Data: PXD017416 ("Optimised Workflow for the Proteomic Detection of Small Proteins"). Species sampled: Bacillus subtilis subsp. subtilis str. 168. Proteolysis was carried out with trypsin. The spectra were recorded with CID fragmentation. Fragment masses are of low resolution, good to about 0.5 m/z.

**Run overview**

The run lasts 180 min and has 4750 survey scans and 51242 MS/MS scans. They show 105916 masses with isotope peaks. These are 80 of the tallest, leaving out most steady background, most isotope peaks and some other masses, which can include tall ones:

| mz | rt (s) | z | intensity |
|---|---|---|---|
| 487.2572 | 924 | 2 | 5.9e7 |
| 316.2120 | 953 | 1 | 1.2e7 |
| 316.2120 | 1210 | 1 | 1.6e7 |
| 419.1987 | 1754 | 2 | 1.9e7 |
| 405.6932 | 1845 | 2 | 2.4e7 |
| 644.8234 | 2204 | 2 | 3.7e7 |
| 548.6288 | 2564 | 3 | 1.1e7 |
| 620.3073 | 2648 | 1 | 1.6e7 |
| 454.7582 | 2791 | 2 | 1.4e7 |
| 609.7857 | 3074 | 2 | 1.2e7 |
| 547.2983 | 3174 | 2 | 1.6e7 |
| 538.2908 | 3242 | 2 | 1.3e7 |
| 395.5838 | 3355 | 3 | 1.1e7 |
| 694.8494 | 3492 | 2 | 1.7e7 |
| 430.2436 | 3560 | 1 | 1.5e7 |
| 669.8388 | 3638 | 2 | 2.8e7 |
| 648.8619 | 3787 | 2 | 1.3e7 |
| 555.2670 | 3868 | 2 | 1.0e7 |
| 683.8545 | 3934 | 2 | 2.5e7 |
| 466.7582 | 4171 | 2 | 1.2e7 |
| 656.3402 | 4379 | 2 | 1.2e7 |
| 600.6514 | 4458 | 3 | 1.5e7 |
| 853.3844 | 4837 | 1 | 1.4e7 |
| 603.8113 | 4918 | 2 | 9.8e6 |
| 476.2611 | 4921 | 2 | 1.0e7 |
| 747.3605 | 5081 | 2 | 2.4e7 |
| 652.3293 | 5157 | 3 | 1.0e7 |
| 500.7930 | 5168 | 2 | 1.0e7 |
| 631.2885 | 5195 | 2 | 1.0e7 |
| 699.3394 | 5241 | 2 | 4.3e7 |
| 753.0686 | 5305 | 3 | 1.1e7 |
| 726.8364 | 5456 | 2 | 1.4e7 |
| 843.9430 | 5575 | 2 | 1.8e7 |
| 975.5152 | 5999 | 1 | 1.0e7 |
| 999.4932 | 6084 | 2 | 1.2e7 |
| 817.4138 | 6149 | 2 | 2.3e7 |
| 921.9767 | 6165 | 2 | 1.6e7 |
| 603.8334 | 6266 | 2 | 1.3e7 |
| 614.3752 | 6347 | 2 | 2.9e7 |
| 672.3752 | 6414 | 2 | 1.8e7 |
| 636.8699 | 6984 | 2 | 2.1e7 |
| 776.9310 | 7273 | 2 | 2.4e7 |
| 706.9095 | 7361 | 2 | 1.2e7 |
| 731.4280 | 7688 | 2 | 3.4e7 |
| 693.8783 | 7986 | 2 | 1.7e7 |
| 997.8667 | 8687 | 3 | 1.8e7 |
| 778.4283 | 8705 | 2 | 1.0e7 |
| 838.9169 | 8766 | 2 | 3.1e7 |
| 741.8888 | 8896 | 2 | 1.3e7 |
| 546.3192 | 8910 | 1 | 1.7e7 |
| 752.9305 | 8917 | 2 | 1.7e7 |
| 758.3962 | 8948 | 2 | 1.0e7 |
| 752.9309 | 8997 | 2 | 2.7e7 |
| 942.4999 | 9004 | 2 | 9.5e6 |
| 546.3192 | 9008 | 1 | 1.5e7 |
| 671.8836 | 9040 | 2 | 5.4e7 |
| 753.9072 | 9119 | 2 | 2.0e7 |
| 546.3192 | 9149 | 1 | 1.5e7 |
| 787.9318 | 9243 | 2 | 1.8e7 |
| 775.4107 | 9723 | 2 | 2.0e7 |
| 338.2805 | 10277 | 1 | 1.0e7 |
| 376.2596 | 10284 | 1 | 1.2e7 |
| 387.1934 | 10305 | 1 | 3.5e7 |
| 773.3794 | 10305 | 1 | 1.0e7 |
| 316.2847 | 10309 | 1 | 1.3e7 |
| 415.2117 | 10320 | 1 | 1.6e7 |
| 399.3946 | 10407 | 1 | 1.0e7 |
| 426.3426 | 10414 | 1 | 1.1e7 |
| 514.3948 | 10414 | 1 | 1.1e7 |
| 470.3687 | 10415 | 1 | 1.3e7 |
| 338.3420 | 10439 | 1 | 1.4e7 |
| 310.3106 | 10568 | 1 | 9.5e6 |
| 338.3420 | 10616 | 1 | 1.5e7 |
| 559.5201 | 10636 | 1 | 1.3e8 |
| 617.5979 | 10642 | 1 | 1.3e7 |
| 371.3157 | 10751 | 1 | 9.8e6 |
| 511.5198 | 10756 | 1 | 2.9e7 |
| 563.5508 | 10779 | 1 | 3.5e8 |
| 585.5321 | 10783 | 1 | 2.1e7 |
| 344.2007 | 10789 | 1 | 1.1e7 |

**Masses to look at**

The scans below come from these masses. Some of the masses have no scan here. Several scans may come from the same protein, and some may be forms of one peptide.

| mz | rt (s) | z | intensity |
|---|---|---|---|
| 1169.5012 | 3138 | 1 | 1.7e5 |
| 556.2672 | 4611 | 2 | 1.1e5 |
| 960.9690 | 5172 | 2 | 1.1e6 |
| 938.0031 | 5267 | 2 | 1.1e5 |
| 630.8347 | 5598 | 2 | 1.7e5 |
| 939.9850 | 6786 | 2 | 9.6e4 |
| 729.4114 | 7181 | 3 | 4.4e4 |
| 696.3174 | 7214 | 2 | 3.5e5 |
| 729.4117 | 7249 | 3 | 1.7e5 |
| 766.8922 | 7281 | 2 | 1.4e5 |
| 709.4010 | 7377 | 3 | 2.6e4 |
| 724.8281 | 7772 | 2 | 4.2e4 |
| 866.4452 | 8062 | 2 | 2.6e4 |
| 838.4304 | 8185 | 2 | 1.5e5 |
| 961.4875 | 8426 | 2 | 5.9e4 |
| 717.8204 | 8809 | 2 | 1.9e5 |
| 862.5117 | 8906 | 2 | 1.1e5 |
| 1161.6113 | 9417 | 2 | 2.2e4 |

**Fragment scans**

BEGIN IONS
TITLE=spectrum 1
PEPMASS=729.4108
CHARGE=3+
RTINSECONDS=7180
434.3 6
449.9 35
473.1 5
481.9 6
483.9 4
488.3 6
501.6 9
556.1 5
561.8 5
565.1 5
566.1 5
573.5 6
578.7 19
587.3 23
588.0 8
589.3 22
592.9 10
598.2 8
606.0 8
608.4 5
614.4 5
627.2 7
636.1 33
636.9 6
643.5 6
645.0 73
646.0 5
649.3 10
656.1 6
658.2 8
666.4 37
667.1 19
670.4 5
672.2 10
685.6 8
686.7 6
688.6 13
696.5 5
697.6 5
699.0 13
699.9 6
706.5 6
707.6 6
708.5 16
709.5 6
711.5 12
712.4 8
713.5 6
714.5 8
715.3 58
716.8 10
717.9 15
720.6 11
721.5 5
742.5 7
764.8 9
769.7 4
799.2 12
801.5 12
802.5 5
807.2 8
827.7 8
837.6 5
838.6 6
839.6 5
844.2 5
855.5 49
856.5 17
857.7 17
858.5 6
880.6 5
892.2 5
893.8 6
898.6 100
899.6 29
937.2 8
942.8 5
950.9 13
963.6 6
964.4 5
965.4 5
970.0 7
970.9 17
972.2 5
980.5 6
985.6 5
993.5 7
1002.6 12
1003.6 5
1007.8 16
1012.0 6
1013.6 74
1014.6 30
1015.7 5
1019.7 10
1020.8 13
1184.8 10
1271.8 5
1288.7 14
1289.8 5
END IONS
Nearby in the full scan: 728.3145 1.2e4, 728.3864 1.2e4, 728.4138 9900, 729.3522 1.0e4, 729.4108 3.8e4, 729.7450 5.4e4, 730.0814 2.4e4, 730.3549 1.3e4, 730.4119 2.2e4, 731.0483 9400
Match: QRLAESGIFK(carb)DPIVTDILK
Estimated confidence: 90%
Other candidates: none found
Protein: Peptide methionine sulfoxide reductase MsrA (msrA, P54154)
Matched peaks: y8 = 898.6; y9 = 1013.6; b11++ = 645.0; b8 = 855.5; y11++ = 666.4; y8++ = 449.9; b11-H2O++ = 636.1; y9 isotope = 1014.6; y8 isotope = 899.6; b10++ = 587.3; y5 = 589.3; b8 isotope = 856.5; b11 = 1288.7; b18++ or y18-H2O++ = 1020.8; y7 = 801.5; b9 = 1002.6; y10++ = 592.9; y10 = 1184.8; y13+++ or b9++ = 501.6; y4 = 488.3; y8-H2O = 880.6; b11 isotope = 1289.8; b9 isotope = 1003.6; y7 isotope = 802.5; y6-H2O = 670.4

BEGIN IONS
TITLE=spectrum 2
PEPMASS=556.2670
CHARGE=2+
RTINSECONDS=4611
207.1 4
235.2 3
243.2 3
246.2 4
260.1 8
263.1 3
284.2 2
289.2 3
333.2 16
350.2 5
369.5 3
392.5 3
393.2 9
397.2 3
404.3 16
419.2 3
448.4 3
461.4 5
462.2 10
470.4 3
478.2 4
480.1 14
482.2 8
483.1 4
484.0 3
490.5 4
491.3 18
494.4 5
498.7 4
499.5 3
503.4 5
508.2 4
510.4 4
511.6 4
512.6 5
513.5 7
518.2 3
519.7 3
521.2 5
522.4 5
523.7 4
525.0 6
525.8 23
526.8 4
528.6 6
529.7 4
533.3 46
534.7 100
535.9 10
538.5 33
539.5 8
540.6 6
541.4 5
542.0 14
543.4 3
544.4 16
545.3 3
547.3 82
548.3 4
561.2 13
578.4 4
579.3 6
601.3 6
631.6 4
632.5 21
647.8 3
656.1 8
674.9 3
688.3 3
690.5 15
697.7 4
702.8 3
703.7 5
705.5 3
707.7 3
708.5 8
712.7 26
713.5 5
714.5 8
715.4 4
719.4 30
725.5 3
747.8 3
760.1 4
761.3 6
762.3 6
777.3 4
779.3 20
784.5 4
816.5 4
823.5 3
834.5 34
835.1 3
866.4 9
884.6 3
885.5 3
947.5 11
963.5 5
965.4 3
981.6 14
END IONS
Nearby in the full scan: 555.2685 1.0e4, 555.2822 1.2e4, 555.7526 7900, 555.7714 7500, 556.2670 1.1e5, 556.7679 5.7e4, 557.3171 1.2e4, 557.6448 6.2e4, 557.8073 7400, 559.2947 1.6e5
Match: (carb)-SFDSVEASVK
Estimated confidence: 90%
Other candidates: none found
Protein: Putative carbonic anhydrase YtiB (ytiB, O34872)
Matched peaks: prec-H2O++ = 547.3; y5 = 533.3; y8 = 834.5; y7 = 719.4; y6 = 632.5; b7 = 779.3; y9++ = 491.3; y4 = 404.3; y3 = 333.2; y9 = 981.6; b4 = 480.1; b5-H2O = 561.2; b9-H2O = 947.5; b4-H2O = 462.2; b8 = 866.4; b3 = 393.2; b2-H2O = 260.1; b5 = 579.3; y9-H2O = 963.5; y2 = 246.2; b9 = 965.4

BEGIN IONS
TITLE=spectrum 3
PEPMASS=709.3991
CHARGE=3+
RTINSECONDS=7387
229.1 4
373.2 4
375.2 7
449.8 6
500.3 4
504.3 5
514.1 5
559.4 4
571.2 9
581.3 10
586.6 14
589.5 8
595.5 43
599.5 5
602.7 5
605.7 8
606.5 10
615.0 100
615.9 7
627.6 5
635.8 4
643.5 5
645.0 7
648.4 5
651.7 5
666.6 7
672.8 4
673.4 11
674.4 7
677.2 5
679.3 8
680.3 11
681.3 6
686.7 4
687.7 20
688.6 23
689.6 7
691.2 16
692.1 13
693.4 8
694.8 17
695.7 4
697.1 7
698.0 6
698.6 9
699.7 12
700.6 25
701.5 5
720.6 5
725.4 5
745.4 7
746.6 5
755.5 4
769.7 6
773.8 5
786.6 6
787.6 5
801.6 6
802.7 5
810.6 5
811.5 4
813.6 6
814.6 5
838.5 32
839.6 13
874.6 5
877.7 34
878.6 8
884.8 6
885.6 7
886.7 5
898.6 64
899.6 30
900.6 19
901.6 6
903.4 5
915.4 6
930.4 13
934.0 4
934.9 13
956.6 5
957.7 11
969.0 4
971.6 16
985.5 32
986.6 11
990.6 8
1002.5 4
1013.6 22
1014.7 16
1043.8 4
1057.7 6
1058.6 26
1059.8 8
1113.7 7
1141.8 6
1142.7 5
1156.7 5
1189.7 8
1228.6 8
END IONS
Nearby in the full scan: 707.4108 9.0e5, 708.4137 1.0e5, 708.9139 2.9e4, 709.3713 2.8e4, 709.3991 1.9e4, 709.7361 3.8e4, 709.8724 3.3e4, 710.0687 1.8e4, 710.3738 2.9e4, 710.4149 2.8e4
Compared with scan 1, this peptide measures about 60.04 Da lighter. The peaks in common include scan 1's y7, y8 and y9. Shifted by that mass, divided by the ion's charge: that scan's b11 to 1228.6, b11++ to 615.0.
Match: (pyro)-QRLAESGIFKDPIVTDILK
Estimated confidence: 99%
Other candidates: none found
Protein: Peptide methionine sulfoxide reductase MsrA (msrA, P54154)
Matched peaks: b11++ = 615.0; y8 = 898.6; b16++ = 877.7; b8 = 838.5; b9 = 985.5; y8 isotope = 899.6; y6 = 688.6; y9 = 1013.6; y9 isotope = 1014.7; y17++ = 930.4; b8 isotope = 839.6; b9 isotope = 986.6; b5 = 581.3; b11 = 1228.6; b18++ = 990.6; b10 = 1113.7; y6 isotope = 689.6; y11++ = 645.0; y7 = 801.6; b7 = 725.4; y3 = 373.2; b17++ = 934.0

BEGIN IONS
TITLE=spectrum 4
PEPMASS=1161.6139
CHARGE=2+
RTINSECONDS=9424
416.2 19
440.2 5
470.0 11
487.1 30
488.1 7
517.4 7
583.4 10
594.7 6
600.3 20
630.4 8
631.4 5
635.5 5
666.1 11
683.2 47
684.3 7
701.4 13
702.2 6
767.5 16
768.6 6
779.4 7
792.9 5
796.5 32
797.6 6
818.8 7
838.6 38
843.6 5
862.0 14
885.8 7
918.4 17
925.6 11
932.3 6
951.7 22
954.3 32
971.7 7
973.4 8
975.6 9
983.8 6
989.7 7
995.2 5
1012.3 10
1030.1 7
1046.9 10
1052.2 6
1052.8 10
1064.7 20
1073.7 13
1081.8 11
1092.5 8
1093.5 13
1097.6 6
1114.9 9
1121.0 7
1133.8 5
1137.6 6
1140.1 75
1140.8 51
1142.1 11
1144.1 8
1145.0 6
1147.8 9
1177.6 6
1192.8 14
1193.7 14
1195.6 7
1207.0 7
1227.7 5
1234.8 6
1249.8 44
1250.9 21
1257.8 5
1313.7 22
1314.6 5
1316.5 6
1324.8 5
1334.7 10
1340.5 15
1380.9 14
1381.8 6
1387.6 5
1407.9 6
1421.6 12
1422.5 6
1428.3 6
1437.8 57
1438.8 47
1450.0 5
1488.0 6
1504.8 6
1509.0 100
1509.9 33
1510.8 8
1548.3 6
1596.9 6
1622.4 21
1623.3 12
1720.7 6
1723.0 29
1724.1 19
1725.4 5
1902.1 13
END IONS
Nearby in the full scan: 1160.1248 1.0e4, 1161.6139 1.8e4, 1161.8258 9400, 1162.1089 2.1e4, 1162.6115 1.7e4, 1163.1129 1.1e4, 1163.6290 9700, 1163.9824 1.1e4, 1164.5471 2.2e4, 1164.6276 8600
Match: (carb)-GEADAITIAGMGGALIAHILEAGK
Estimated confidence: 85%
Other candidates: none found
Protein: tRNA (adenine(22)-N(1))-methyltransferase (trmK, P54471)
Matched peaks: y16 = 1509.0; y15 = 1437.8; y15 isotope = 1438.8; b7-H2O = 683.2; y13 = 1249.8; y8 = 838.6; y16 isotope = 1509.9; b8-H2O = 796.5; y20++ = 954.3; b5 = 487.1; y18 = 1723.0; y9 = 951.7; y13 isotope = 1250.9; y10 = 1064.7; b6 = 600.3; b4 = 416.2; y18 isotope = 1724.1; y7 = 767.5; y14 = 1380.9; y18++ = 862.0; y12 = 1192.8; b7 = 701.4; b11 = 1073.7; y6 = 630.4; b5 isotope = 488.1; y5 = 517.4; b7-H2O isotope = 684.3; y7 isotope = 768.6; y14 isotope = 1381.8; b8-H2O isotope = 797.6; b7 isotope = 702.2

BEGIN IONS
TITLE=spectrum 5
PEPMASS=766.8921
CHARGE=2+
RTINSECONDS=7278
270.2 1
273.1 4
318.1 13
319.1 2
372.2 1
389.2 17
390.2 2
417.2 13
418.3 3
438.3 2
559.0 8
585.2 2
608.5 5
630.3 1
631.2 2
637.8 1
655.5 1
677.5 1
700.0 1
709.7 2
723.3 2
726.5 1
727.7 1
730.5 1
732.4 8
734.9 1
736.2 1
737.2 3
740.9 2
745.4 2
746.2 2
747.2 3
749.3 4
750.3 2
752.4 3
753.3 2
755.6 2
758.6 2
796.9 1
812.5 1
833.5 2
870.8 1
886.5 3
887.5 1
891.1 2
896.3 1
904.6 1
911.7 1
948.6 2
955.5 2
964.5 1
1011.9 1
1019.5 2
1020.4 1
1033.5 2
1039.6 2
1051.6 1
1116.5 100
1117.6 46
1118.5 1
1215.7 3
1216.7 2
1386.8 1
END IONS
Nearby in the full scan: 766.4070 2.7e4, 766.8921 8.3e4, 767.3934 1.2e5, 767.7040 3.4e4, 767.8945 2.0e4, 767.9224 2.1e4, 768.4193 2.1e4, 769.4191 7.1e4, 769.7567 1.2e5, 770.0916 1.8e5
Match: FGLVPADTFFYQK
Estimated confidence: 99%
Other candidates: none found
Protein: Chemotaxis protein methyltransferase (cheR, P31105)
Matched peaks: y9 = 1116.5; y9 isotope = 1117.6; a4 = 389.2; b3 = 318.1; b4 = 417.2; y9++ = 559.0; y5 = 732.4; y10++ = 608.5; y10 = 1215.7; b4 isotope = 418.3; y10 isotope = 1216.7

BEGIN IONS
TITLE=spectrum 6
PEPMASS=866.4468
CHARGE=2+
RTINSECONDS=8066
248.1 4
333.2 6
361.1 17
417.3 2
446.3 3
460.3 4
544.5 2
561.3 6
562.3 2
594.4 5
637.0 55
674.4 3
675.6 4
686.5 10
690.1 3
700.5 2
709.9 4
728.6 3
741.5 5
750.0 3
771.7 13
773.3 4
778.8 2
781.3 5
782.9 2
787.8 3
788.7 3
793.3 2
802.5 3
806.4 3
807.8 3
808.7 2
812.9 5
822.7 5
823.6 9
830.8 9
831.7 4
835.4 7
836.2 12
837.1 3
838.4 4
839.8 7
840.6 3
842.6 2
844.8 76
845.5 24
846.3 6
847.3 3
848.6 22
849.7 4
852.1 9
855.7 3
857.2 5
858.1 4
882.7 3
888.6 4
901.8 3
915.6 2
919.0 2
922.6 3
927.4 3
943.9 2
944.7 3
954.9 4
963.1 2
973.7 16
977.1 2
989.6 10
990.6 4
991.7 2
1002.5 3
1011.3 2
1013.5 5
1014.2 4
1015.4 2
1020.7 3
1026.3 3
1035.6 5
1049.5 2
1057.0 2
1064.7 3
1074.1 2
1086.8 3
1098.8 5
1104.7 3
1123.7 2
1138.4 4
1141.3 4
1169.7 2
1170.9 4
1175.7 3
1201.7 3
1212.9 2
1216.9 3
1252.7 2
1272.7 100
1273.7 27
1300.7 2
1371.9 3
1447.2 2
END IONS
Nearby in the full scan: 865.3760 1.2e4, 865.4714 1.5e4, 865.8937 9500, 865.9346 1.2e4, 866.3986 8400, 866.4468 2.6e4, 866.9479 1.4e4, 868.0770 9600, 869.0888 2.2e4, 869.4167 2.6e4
Match: (carb)-FGLVPADTFFYQKR
Estimated confidence: 90%
Other candidates: none found
Protein: Chemotaxis protein methyltransferase (cheR, P31105)
Matched peaks: y10 = 1272.7; y10++ = 637.0; y10 isotope = 1273.7; b3 = 361.1; b9-H2O = 973.7; y13++ = 771.7; y11++ = 686.5; y7 = 989.6; a3 = 333.2; y4 = 594.4; y5 = 741.5; y7 isotope = 990.6; b4 = 460.3; b2 = 248.1; y6 = 888.6; y8 = 1104.7; y9 = 1175.7

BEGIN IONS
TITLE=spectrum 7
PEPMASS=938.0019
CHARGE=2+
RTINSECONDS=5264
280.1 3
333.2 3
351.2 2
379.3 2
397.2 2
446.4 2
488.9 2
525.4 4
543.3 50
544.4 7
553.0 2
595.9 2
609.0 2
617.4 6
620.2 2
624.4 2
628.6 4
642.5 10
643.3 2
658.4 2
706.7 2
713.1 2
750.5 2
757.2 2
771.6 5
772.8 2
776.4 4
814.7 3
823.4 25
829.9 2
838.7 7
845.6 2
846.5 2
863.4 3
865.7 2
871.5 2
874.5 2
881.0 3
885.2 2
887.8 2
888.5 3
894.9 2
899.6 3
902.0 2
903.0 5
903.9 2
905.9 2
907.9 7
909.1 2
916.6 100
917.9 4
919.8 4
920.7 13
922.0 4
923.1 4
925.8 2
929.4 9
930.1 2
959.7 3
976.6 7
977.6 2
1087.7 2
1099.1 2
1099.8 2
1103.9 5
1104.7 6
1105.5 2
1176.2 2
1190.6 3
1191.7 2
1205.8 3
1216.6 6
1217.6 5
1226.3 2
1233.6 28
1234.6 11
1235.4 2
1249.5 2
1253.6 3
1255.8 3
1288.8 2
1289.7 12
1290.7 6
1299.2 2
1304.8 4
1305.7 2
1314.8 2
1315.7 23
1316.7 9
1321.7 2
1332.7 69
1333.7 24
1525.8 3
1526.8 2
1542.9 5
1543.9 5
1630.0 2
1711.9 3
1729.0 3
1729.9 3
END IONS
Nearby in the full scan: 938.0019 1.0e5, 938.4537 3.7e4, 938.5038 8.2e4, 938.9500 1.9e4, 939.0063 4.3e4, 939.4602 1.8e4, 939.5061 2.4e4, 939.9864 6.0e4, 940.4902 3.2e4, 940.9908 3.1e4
Match: (carb)-GVYQERSLQEVPLSVK
Estimated confidence: 85%
Other candidates: none found
Protein: Chemotaxis protein methyltransferase (cheR, P31105)
Matched peaks: b11 = 1332.7; y5 = 543.3; b10 = 1233.6; b11 isotope = 1333.7; b11-NH3 = 1315.7; b10 isotope = 1234.6; y6 = 642.5; b11-NH3 isotope = 1316.7; b8 = 976.6; y14++ = 838.7; y5 isotope = 544.4; b9 = 1104.7; b10-NH3 = 1216.6; b13 isotope = 1543.9; b13 = 1542.9; b10-NH3 isotope = 1217.6; y7 = 771.6; b6 = 776.4; y11++ = 628.6; y5-H2O = 525.4; y11 = 1255.8; b15 isotope = 1729.9; y8 = 899.6; b15 = 1729.0; b7 = 863.4; y3 = 333.2; b15-NH3 = 1711.9; b13-NH3 = 1525.8; y10 = 1099.8; b11-H2O = 1314.8; y13++ = 757.2; b5 = 620.2; b7-NH3 = 846.5; b13-NH3 isotope = 1526.8; b8 isotope = 977.6; y4 = 446.4; y6 isotope = 643.3

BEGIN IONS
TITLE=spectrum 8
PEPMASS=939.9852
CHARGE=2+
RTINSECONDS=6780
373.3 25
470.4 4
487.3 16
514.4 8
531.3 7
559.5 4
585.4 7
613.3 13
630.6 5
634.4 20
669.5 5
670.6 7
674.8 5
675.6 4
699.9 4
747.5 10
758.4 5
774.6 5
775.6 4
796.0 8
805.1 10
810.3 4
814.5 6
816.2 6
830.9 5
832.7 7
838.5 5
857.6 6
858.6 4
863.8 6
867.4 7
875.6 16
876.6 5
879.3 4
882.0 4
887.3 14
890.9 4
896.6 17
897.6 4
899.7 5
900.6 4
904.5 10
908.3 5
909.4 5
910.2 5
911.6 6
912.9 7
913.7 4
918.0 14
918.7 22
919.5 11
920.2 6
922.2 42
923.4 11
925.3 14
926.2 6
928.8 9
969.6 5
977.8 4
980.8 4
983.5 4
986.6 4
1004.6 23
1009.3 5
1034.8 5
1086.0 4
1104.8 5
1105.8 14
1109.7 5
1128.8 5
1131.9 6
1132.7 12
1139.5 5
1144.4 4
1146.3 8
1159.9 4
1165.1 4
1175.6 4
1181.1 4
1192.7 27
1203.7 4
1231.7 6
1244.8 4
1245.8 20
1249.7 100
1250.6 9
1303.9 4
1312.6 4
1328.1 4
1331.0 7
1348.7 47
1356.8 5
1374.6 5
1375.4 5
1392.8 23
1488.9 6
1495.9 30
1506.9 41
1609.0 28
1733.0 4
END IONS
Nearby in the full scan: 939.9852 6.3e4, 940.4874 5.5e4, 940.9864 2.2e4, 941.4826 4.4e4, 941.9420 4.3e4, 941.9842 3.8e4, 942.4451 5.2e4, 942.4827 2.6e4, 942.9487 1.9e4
Match: NGVLFVGSTEQIFNPEK
Estimated confidence: 99%
Other candidates: none found
Protein: Chemotaxis protein methyltransferase (cheR, P31105)
Matched peaks: y11 = 1249.7; y12 = 1348.7; b14 = 1506.9; y13 = 1495.9; y14 = 1609.0; y10 = 1192.7; y3 = 373.3; y8 or b10 = 1004.6; b13 = 1392.8; b12 = 1245.8; y5 = 634.4; y7 or b9 = 875.6; y4 = 487.3; y9 = 1105.8; b11 = 1132.7; y6 = 747.5; y14++ = 805.1; y11 isotope = 1250.6; b5-NH3 = 514.4; b7-NH3 = 670.6; b5 = 531.3; y11-H2O = 1231.7; b14-H2O = 1488.9; b8 = 774.6; b6 = 630.6; b7-H2O = 669.5; y10-NH3 = 1175.6; y4-NH3 = 470.4; b16 = 1733.0

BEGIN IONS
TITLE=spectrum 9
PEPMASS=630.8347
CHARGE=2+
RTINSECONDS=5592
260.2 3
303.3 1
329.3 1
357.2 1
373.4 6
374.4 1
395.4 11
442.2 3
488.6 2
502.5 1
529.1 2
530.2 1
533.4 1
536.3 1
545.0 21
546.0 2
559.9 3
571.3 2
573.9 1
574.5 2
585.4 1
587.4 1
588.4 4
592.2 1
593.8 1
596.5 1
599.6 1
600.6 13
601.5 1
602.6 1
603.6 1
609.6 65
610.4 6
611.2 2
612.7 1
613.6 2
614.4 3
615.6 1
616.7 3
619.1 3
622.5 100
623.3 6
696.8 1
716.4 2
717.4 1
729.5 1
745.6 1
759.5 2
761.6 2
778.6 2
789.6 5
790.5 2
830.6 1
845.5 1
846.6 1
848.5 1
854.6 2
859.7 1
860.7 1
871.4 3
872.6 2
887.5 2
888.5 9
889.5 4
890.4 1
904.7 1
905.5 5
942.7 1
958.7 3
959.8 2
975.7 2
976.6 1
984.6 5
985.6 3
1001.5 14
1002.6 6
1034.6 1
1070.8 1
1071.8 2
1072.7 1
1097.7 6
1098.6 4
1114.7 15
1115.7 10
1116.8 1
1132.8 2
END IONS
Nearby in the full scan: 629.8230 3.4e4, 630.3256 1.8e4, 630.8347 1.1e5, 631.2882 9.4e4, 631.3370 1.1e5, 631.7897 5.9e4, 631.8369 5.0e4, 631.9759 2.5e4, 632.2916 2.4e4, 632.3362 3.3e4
Match: (carb)-ELADRMELLK
Estimated confidence: 90%
Other candidates: none found
Protein: tRNA (adenine(22)-N(1))-methyltransferase (trmK, P54471)
Matched peaks: y9++ = 545.0; b9 = 1114.7; b8 = 1001.5; y6++ = 395.4; b9 isotope = 1115.7; b7 = 888.5; b8 isotope = 1002.6; b9-NH3 = 1097.7; y3 = 373.4; y6 = 789.6; b8-NH3 = 984.6; b9-NH3 isotope = 1098.6; b7 isotope = 889.5; b7-NH3 = 871.4; y2 = 260.2; b8-NH3 isotope = 985.6; y8-NH3 = 958.7; y9-NH3 = 1071.8; y6 isotope = 790.5; b7-NH3 isotope = 872.6; y8-NH3 isotope = 959.8; y9-NH3 isotope = 1072.7; y3 isotope = 374.4

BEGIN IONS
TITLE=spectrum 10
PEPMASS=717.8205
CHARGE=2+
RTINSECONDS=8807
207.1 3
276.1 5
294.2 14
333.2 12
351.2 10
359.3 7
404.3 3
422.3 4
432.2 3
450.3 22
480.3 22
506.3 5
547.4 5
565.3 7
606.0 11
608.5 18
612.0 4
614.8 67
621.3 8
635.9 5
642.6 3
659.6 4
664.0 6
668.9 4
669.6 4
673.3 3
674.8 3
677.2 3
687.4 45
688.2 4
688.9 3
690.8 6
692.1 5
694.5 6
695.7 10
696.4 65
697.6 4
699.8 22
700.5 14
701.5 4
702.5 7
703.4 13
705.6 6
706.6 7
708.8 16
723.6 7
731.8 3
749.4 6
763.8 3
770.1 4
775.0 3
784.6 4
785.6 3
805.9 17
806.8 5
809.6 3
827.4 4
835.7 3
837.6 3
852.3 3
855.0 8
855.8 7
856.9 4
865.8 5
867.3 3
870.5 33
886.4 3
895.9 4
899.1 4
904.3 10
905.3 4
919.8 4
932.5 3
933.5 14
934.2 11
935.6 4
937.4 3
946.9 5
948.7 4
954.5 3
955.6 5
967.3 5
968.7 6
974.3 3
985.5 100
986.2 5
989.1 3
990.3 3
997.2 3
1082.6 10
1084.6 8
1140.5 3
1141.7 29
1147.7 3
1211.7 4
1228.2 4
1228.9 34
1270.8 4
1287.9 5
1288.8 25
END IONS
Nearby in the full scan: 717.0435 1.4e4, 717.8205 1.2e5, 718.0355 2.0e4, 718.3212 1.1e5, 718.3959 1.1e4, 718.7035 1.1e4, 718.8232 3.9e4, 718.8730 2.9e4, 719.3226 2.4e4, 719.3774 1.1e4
Match: (carb)-YSGVDFDQWFK
Estimated confidence: 90%
Other candidates: none found
Protein: Putative carbonic anhydrase YtiB (ytiB, O34872)
Matched peaks: y7 = 985.5; y10++ = 614.8; y10 = 1228.9; y6 = 870.5; y9 = 1141.7; b10 = 1288.8; b4 = 450.3; y3 = 480.3; y4 = 608.5; prec-H2O++ = 708.8; b2 or y2 = 294.2; b3-H2O = 333.2; y10-H2O++ = 606.0; b3 = 351.2; y8 = 1084.6; b5 = 565.3; b5-H2O = 547.4; b8 = 955.6; y10-NH3 = 1211.7; b7 = 827.4; a4 = 422.3; b4-H2O = 432.2; b8-H2O = 937.4; b1 = 207.1

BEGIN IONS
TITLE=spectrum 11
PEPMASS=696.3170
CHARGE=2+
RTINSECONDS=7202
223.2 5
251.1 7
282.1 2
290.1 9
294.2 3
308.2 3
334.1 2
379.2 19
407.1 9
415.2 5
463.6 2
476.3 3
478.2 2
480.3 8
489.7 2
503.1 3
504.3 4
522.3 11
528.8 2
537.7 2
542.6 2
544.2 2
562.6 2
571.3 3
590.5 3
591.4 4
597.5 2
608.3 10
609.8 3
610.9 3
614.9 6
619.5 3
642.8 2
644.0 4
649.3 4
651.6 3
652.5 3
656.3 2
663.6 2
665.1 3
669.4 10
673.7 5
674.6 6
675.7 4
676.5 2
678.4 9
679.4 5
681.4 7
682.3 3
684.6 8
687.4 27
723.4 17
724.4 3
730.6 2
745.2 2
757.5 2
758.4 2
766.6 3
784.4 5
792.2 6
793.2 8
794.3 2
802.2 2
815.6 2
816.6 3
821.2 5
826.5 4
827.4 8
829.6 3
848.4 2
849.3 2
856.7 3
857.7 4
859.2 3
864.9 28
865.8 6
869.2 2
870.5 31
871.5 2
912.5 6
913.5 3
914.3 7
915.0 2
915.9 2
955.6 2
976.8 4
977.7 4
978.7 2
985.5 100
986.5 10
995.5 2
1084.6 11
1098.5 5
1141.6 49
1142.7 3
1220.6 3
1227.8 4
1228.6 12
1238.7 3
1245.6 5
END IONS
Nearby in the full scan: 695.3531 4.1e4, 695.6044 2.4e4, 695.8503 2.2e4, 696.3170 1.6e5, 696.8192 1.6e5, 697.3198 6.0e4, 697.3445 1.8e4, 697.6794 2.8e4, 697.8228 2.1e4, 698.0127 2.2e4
Compared with scan 10, this peptide measures about 43.01 Da lighter. Shared peaks include that scan's y3, y4, y6, y7, y8, y9 and y10. Shifted by that mass: that scan's b3 to 308.2, b4 to 407.1, b5 to 522.3, b7 to 784.4, b8 to 912.5.
Match: YSGVDFDQWFK
Estimated confidence: 99%
Other candidates: none found
Protein: Putative carbonic anhydrase YtiB (ytiB, O34872)
Matched peaks: y7 = 985.5; y9 = 1141.6; y6 = 870.5; prec-H2O++ = 687.4; a4 = 379.2; y5 = 723.4; y10 = 1228.6; y8 = 1084.6; b5 = 522.3; y4 = 608.3; b6 = 669.4; y7 isotope = 986.5; b3-H2O = 290.1; b4 = 407.1; y3 = 480.3; b2 = 251.1; b8 = 912.5; b7 = 784.4; b9 = 1098.5; b10 = 1245.6; a2 = 223.2; y4-NH3 = 591.4; b5-H2O = 504.3; y9++ = 571.3; b3 = 308.2; y5 isotope = 724.4; y4-H2O = 590.5; y2 = 294.2; b8 isotope = 913.5; y9 isotope = 1142.7; y6 isotope = 871.5

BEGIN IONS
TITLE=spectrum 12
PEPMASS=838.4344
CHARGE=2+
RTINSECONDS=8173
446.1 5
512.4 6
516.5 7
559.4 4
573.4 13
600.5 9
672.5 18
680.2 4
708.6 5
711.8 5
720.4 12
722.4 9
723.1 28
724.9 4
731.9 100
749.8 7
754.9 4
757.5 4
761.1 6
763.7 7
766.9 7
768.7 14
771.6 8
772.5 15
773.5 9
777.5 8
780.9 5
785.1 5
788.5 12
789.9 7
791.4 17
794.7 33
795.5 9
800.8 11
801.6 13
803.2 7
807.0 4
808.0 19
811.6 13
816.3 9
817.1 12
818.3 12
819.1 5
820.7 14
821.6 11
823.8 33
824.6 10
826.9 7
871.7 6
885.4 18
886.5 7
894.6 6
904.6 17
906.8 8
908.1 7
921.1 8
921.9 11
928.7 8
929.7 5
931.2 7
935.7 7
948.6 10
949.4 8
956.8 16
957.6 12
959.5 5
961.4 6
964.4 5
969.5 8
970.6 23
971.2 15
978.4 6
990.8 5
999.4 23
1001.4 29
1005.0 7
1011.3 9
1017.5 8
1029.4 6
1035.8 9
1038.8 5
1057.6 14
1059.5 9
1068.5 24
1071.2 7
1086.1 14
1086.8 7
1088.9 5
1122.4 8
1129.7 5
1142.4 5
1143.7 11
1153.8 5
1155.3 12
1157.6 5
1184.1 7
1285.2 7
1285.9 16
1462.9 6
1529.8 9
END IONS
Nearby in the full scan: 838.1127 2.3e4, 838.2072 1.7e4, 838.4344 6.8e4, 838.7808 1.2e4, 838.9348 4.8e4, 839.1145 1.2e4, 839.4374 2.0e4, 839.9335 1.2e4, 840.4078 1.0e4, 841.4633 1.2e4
Match: (carb)-GLPGYQILATDIDEK
Estimated confidence: 90%
Other candidates: none found
Protein: Chemotaxis protein methyltransferase (cheR, P31105)
Matched peaks: y13++ = 731.9; y8 = 904.6; y7 = 791.4; b9 = 956.8; b12 = 1285.9; b7 = 772.5; b10 = 1057.6; y10++ = 573.4; b9 isotope = 957.6; y6 = 720.4; y14++ = 788.5; b7 isotope = 773.5; b14 = 1529.8; y9 = 1017.5; y13 = 1462.9

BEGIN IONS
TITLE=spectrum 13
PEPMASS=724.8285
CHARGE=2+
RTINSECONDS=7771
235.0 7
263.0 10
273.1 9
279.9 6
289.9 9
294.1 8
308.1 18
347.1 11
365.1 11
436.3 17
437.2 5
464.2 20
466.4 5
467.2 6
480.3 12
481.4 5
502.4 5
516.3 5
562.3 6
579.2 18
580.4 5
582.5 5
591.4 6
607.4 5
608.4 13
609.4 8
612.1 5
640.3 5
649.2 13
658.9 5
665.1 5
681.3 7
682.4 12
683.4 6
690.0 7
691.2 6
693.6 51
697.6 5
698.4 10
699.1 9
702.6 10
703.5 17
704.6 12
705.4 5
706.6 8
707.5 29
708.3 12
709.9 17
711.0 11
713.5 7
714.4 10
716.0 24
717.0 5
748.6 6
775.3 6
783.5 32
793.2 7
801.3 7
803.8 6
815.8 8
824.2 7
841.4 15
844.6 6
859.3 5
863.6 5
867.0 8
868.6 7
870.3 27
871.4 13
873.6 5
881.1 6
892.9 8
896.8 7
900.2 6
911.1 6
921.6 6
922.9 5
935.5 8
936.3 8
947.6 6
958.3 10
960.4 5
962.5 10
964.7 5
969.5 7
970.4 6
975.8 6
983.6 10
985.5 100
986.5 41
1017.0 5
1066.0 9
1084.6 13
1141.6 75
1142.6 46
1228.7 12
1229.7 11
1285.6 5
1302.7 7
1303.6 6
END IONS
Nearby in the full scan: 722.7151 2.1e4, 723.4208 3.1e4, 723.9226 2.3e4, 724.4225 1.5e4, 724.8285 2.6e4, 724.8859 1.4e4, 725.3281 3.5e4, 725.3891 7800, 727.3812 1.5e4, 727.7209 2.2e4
Relative to scan 11, the neutral mass is about 57.02 Da heavier. Recurring here: scan 11's y2, y3, y4, y6, y7, y8, y9 and y10. Moved by the same mass: scan 11's b2 to 308.1, b3 to 365.1, b4 to 464.2, b5 to 579.2, b7 to 841.4.
Match: (cam)-YSGVDFDQWFK
Estimated confidence: 80%
Other candidates: none found
Protein: Putative carbonic anhydrase YtiB (ytiB, O34872), if the peptide is right
Matched peaks: y7 = 985.5; y9 = 1141.6; y9 isotope = 1142.6; y7 isotope = 986.5; y6 = 870.3; prec-H2O++ = 716.0; b4 = 464.2; b5 = 579.2; b2 = 308.1; b7 = 841.4; y8 = 1084.6; y6 isotope = 871.4; y4 = 608.4; y3 = 480.3; y10 = 1228.7; b3 = 365.1; y10 isotope = 1229.7; b3-H2O = 347.1; a6 = 698.4; y2 = 294.1; b10 = 1302.7; b8 = 969.5; b10 isotope = 1303.6; y4-NH3 = 591.4; b5 isotope = 580.4; y3 isotope = 481.4; b10-NH3 = 1285.6

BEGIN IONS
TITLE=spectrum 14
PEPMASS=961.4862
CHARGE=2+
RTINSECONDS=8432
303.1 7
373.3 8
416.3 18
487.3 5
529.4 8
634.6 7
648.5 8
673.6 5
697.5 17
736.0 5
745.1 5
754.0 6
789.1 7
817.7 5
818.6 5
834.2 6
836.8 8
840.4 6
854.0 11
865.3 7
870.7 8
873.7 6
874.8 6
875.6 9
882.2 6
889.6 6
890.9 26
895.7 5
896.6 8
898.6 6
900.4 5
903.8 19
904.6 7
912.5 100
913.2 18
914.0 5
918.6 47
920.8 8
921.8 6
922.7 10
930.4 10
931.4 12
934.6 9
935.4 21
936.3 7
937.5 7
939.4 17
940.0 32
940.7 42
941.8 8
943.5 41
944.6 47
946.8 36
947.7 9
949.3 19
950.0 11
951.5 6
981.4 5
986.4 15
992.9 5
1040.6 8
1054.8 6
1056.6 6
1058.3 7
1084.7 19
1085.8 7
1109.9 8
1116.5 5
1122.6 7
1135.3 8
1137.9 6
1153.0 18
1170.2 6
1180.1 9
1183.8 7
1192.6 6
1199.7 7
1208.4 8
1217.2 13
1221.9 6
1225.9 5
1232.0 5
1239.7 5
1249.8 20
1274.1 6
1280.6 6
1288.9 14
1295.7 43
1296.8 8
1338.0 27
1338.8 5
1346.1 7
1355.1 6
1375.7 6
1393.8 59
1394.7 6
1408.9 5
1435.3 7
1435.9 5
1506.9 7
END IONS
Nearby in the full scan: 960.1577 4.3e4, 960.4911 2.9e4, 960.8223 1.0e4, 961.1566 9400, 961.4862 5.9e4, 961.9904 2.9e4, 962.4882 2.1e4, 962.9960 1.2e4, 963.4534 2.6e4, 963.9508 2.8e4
Match: (carb)-NGVLFVGSTEQIFNPEK
Estimated confidence: 40%
Other candidates: none found
Protein: Chemotaxis protein methyltransferase (cheR, P31105), if the peptide is right
Matched peaks: b9 = 918.6; y11 = 1249.8; b12 = 1288.9; y7 = 875.6; y3 = 373.3; y5 = 634.6; y4 = 487.3; b6 = 673.6; b8 = 817.7; b13 = 1435.9

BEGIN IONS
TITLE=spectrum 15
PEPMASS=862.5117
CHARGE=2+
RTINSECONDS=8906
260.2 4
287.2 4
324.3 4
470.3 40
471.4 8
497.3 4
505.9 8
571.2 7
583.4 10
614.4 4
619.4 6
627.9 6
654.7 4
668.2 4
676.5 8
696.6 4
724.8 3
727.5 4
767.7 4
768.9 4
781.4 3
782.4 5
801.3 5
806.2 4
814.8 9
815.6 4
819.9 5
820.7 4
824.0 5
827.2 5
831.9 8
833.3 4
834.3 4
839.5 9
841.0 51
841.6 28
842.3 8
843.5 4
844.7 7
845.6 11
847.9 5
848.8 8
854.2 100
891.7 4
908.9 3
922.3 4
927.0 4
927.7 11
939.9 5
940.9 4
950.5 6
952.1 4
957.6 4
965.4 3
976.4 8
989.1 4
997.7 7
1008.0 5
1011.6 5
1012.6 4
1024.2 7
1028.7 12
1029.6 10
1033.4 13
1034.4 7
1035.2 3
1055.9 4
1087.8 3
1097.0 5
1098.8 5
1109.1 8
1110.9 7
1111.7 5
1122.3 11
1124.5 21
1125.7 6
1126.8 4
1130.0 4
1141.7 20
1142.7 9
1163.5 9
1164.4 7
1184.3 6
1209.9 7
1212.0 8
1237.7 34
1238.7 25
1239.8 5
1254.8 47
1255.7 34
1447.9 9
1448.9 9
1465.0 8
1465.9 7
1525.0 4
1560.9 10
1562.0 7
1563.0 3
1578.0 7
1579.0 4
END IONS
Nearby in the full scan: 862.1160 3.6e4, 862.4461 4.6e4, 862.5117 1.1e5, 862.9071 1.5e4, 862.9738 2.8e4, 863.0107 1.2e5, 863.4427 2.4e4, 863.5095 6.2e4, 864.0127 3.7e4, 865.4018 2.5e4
Match: (carb)-RWEVLETAILPLIK
Estimated confidence: 70%
Other candidates: none found
Protein: Chemotaxis protein methyltransferase (cheR, P31105), if the peptide is right
Matched peaks: b10 = 1254.8; y4 = 470.3; b10-NH3 = 1237.7; b10 isotope = 1255.7; b10-NH3 isotope = 1238.7; b9-NH3 = 1124.5; b9 = 1141.7; b8 = 1028.7; b13-NH3 = 1560.9; y5 = 583.4; b9 isotope = 1142.7; b12-NH3 isotope = 1448.9; b6-NH3 = 839.5; b12-NH3 = 1447.9; b11++ = 676.5; y4 isotope = 471.4; b12 = 1465.0; b12 isotope = 1465.9; b13 = 1578.0; y11 = 1209.9; b13-NH3 isotope = 1562.0; y9 = 997.7; y10 = 1110.9; b8-NH3 = 1011.6; y10 isotope = 1111.7; y7 = 767.7; b8-NH3 isotope = 1012.6; y6 = 696.6; b5 = 727.5; b7 = 957.6; b3-H2O = 497.3; b13 isotope = 1579.0; y13 = 1525.0; y2 = 260.2; b4 = 614.4

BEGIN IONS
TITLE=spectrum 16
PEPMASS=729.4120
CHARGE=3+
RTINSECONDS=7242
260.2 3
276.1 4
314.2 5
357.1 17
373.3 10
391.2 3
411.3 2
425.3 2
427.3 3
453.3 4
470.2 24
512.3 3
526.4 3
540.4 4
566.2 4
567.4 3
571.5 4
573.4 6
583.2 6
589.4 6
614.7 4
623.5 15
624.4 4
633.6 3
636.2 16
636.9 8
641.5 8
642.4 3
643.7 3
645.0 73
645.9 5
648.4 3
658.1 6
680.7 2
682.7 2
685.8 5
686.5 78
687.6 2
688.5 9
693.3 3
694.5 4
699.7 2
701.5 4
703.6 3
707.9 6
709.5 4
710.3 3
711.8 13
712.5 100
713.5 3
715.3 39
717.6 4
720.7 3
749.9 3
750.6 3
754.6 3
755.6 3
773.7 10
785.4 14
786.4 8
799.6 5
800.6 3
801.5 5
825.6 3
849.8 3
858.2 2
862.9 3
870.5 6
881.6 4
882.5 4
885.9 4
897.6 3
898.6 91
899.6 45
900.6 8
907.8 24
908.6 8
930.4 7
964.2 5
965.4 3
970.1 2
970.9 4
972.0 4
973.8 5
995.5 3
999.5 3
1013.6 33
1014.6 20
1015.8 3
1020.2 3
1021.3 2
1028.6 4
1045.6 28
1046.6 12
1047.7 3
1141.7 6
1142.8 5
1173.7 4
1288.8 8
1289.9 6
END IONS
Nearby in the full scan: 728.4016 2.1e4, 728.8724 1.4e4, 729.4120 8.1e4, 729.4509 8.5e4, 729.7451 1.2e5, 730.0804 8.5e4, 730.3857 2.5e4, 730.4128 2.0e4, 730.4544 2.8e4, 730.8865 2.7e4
The same precursor as scan 1. A modification may sit on another residue here, which would move the fragments between the two sites. Shared peaks include that scan's y5, y7, y8 and y9.
Match: (carb)-QRLAESGIFKDPIVTDILK
Estimated confidence: 75%
Other candidates: none found
Protein: Peptide methionine sulfoxide reductase MsrA (msrA, P54154), if the peptide is right
Matched peaks: y8 = 898.6; y11++ or b11++ = 645.0; y8 isotope = 899.6; y9 = 1013.6; b9 = 1045.6; b16++ = 907.8; y9 isotope = 1014.6; b5-H2O = 623.5; b7 = 785.4; b9 isotope = 1046.6; y14++ = 773.7; y3 = 373.3; y6 = 688.5; y11 or b11 = 1288.8; b5 = 641.5; b7 isotope = 786.4; y5 = 589.4; y10 = 1141.7; y7 = 801.5; y10 isotope = 1142.8; y12++ = 701.5; b10 = 1173.7; b13++ = 749.9; b5 isotope = 642.4; b4 = 512.3; y2 = 260.2

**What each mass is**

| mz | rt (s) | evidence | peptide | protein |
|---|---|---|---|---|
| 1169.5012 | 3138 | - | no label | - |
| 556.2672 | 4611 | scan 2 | (carb)-SFDSVEASVK | ytiB |
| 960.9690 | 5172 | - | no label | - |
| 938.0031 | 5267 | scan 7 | (carb)-GVYQERSLQEVPLSVK | cheR |
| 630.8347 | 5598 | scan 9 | (carb)-ELADRMELLK | trmK |
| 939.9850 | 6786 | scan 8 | NGVLFVGSTEQIFNPEK | cheR |
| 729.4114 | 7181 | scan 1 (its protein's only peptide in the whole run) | QRLAESGIFK(carb)DPIVTDILK | msrA (rests on one peptide) |
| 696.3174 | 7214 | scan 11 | YSGVDFDQWFK | ytiB |
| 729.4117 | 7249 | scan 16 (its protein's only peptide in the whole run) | (carb)-QRLAESGIFKDPIVTDILK (uncertain) | msrA, if the peptide is right (rests on one peptide) |
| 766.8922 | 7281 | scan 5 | FGLVPADTFFYQK | cheR |
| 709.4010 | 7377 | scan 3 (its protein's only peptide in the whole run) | (pyro)-QRLAESGIFKDPIVTDILK | msrA (rests on one peptide) |
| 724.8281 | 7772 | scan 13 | (cam)-YSGVDFDQWFK (uncertain) | ytiB, if the peptide is right |
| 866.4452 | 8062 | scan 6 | (carb)-FGLVPADTFFYQKR | cheR |
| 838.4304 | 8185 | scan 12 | (carb)-GLPGYQILATDIDEK | cheR |
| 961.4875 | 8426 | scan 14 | (carb)-NGVLFVGSTEQIFNPEK (only a guess) | cheR, if the peptide is right |
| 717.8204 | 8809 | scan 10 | (carb)-YSGVDFDQWFK | ytiB |
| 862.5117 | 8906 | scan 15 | (carb)-RWEVLETAILPLIK (uncertain) | cheR, if the peptide is right |
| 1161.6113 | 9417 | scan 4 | (carb)-GEADAITIAGMGGALIAHILEAGK | trmK |

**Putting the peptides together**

- Scans 2, 10 and 11: 2 peptides of Putative carbonic anhydrase YtiB (ytiB, O34872). These scans cover residues 128-148 of its 187 residues. Scan 13 may belong here too.
- Scans 4 and 9: 2 peptides of tRNA (adenine(22)-N(1))-methyltransferase (trmK, P54471). These scans cover residues 86-109 and 223-232 of its 238 residues.
- Scans 5, 6, 7, 8 and 12: 5 peptides of Chemotaxis protein methyltransferase (cheR, P31105). These scans cover residues 120-134, 142-157 and 226-256 of its 256 residues. Scans 14 and 15 may belong here too.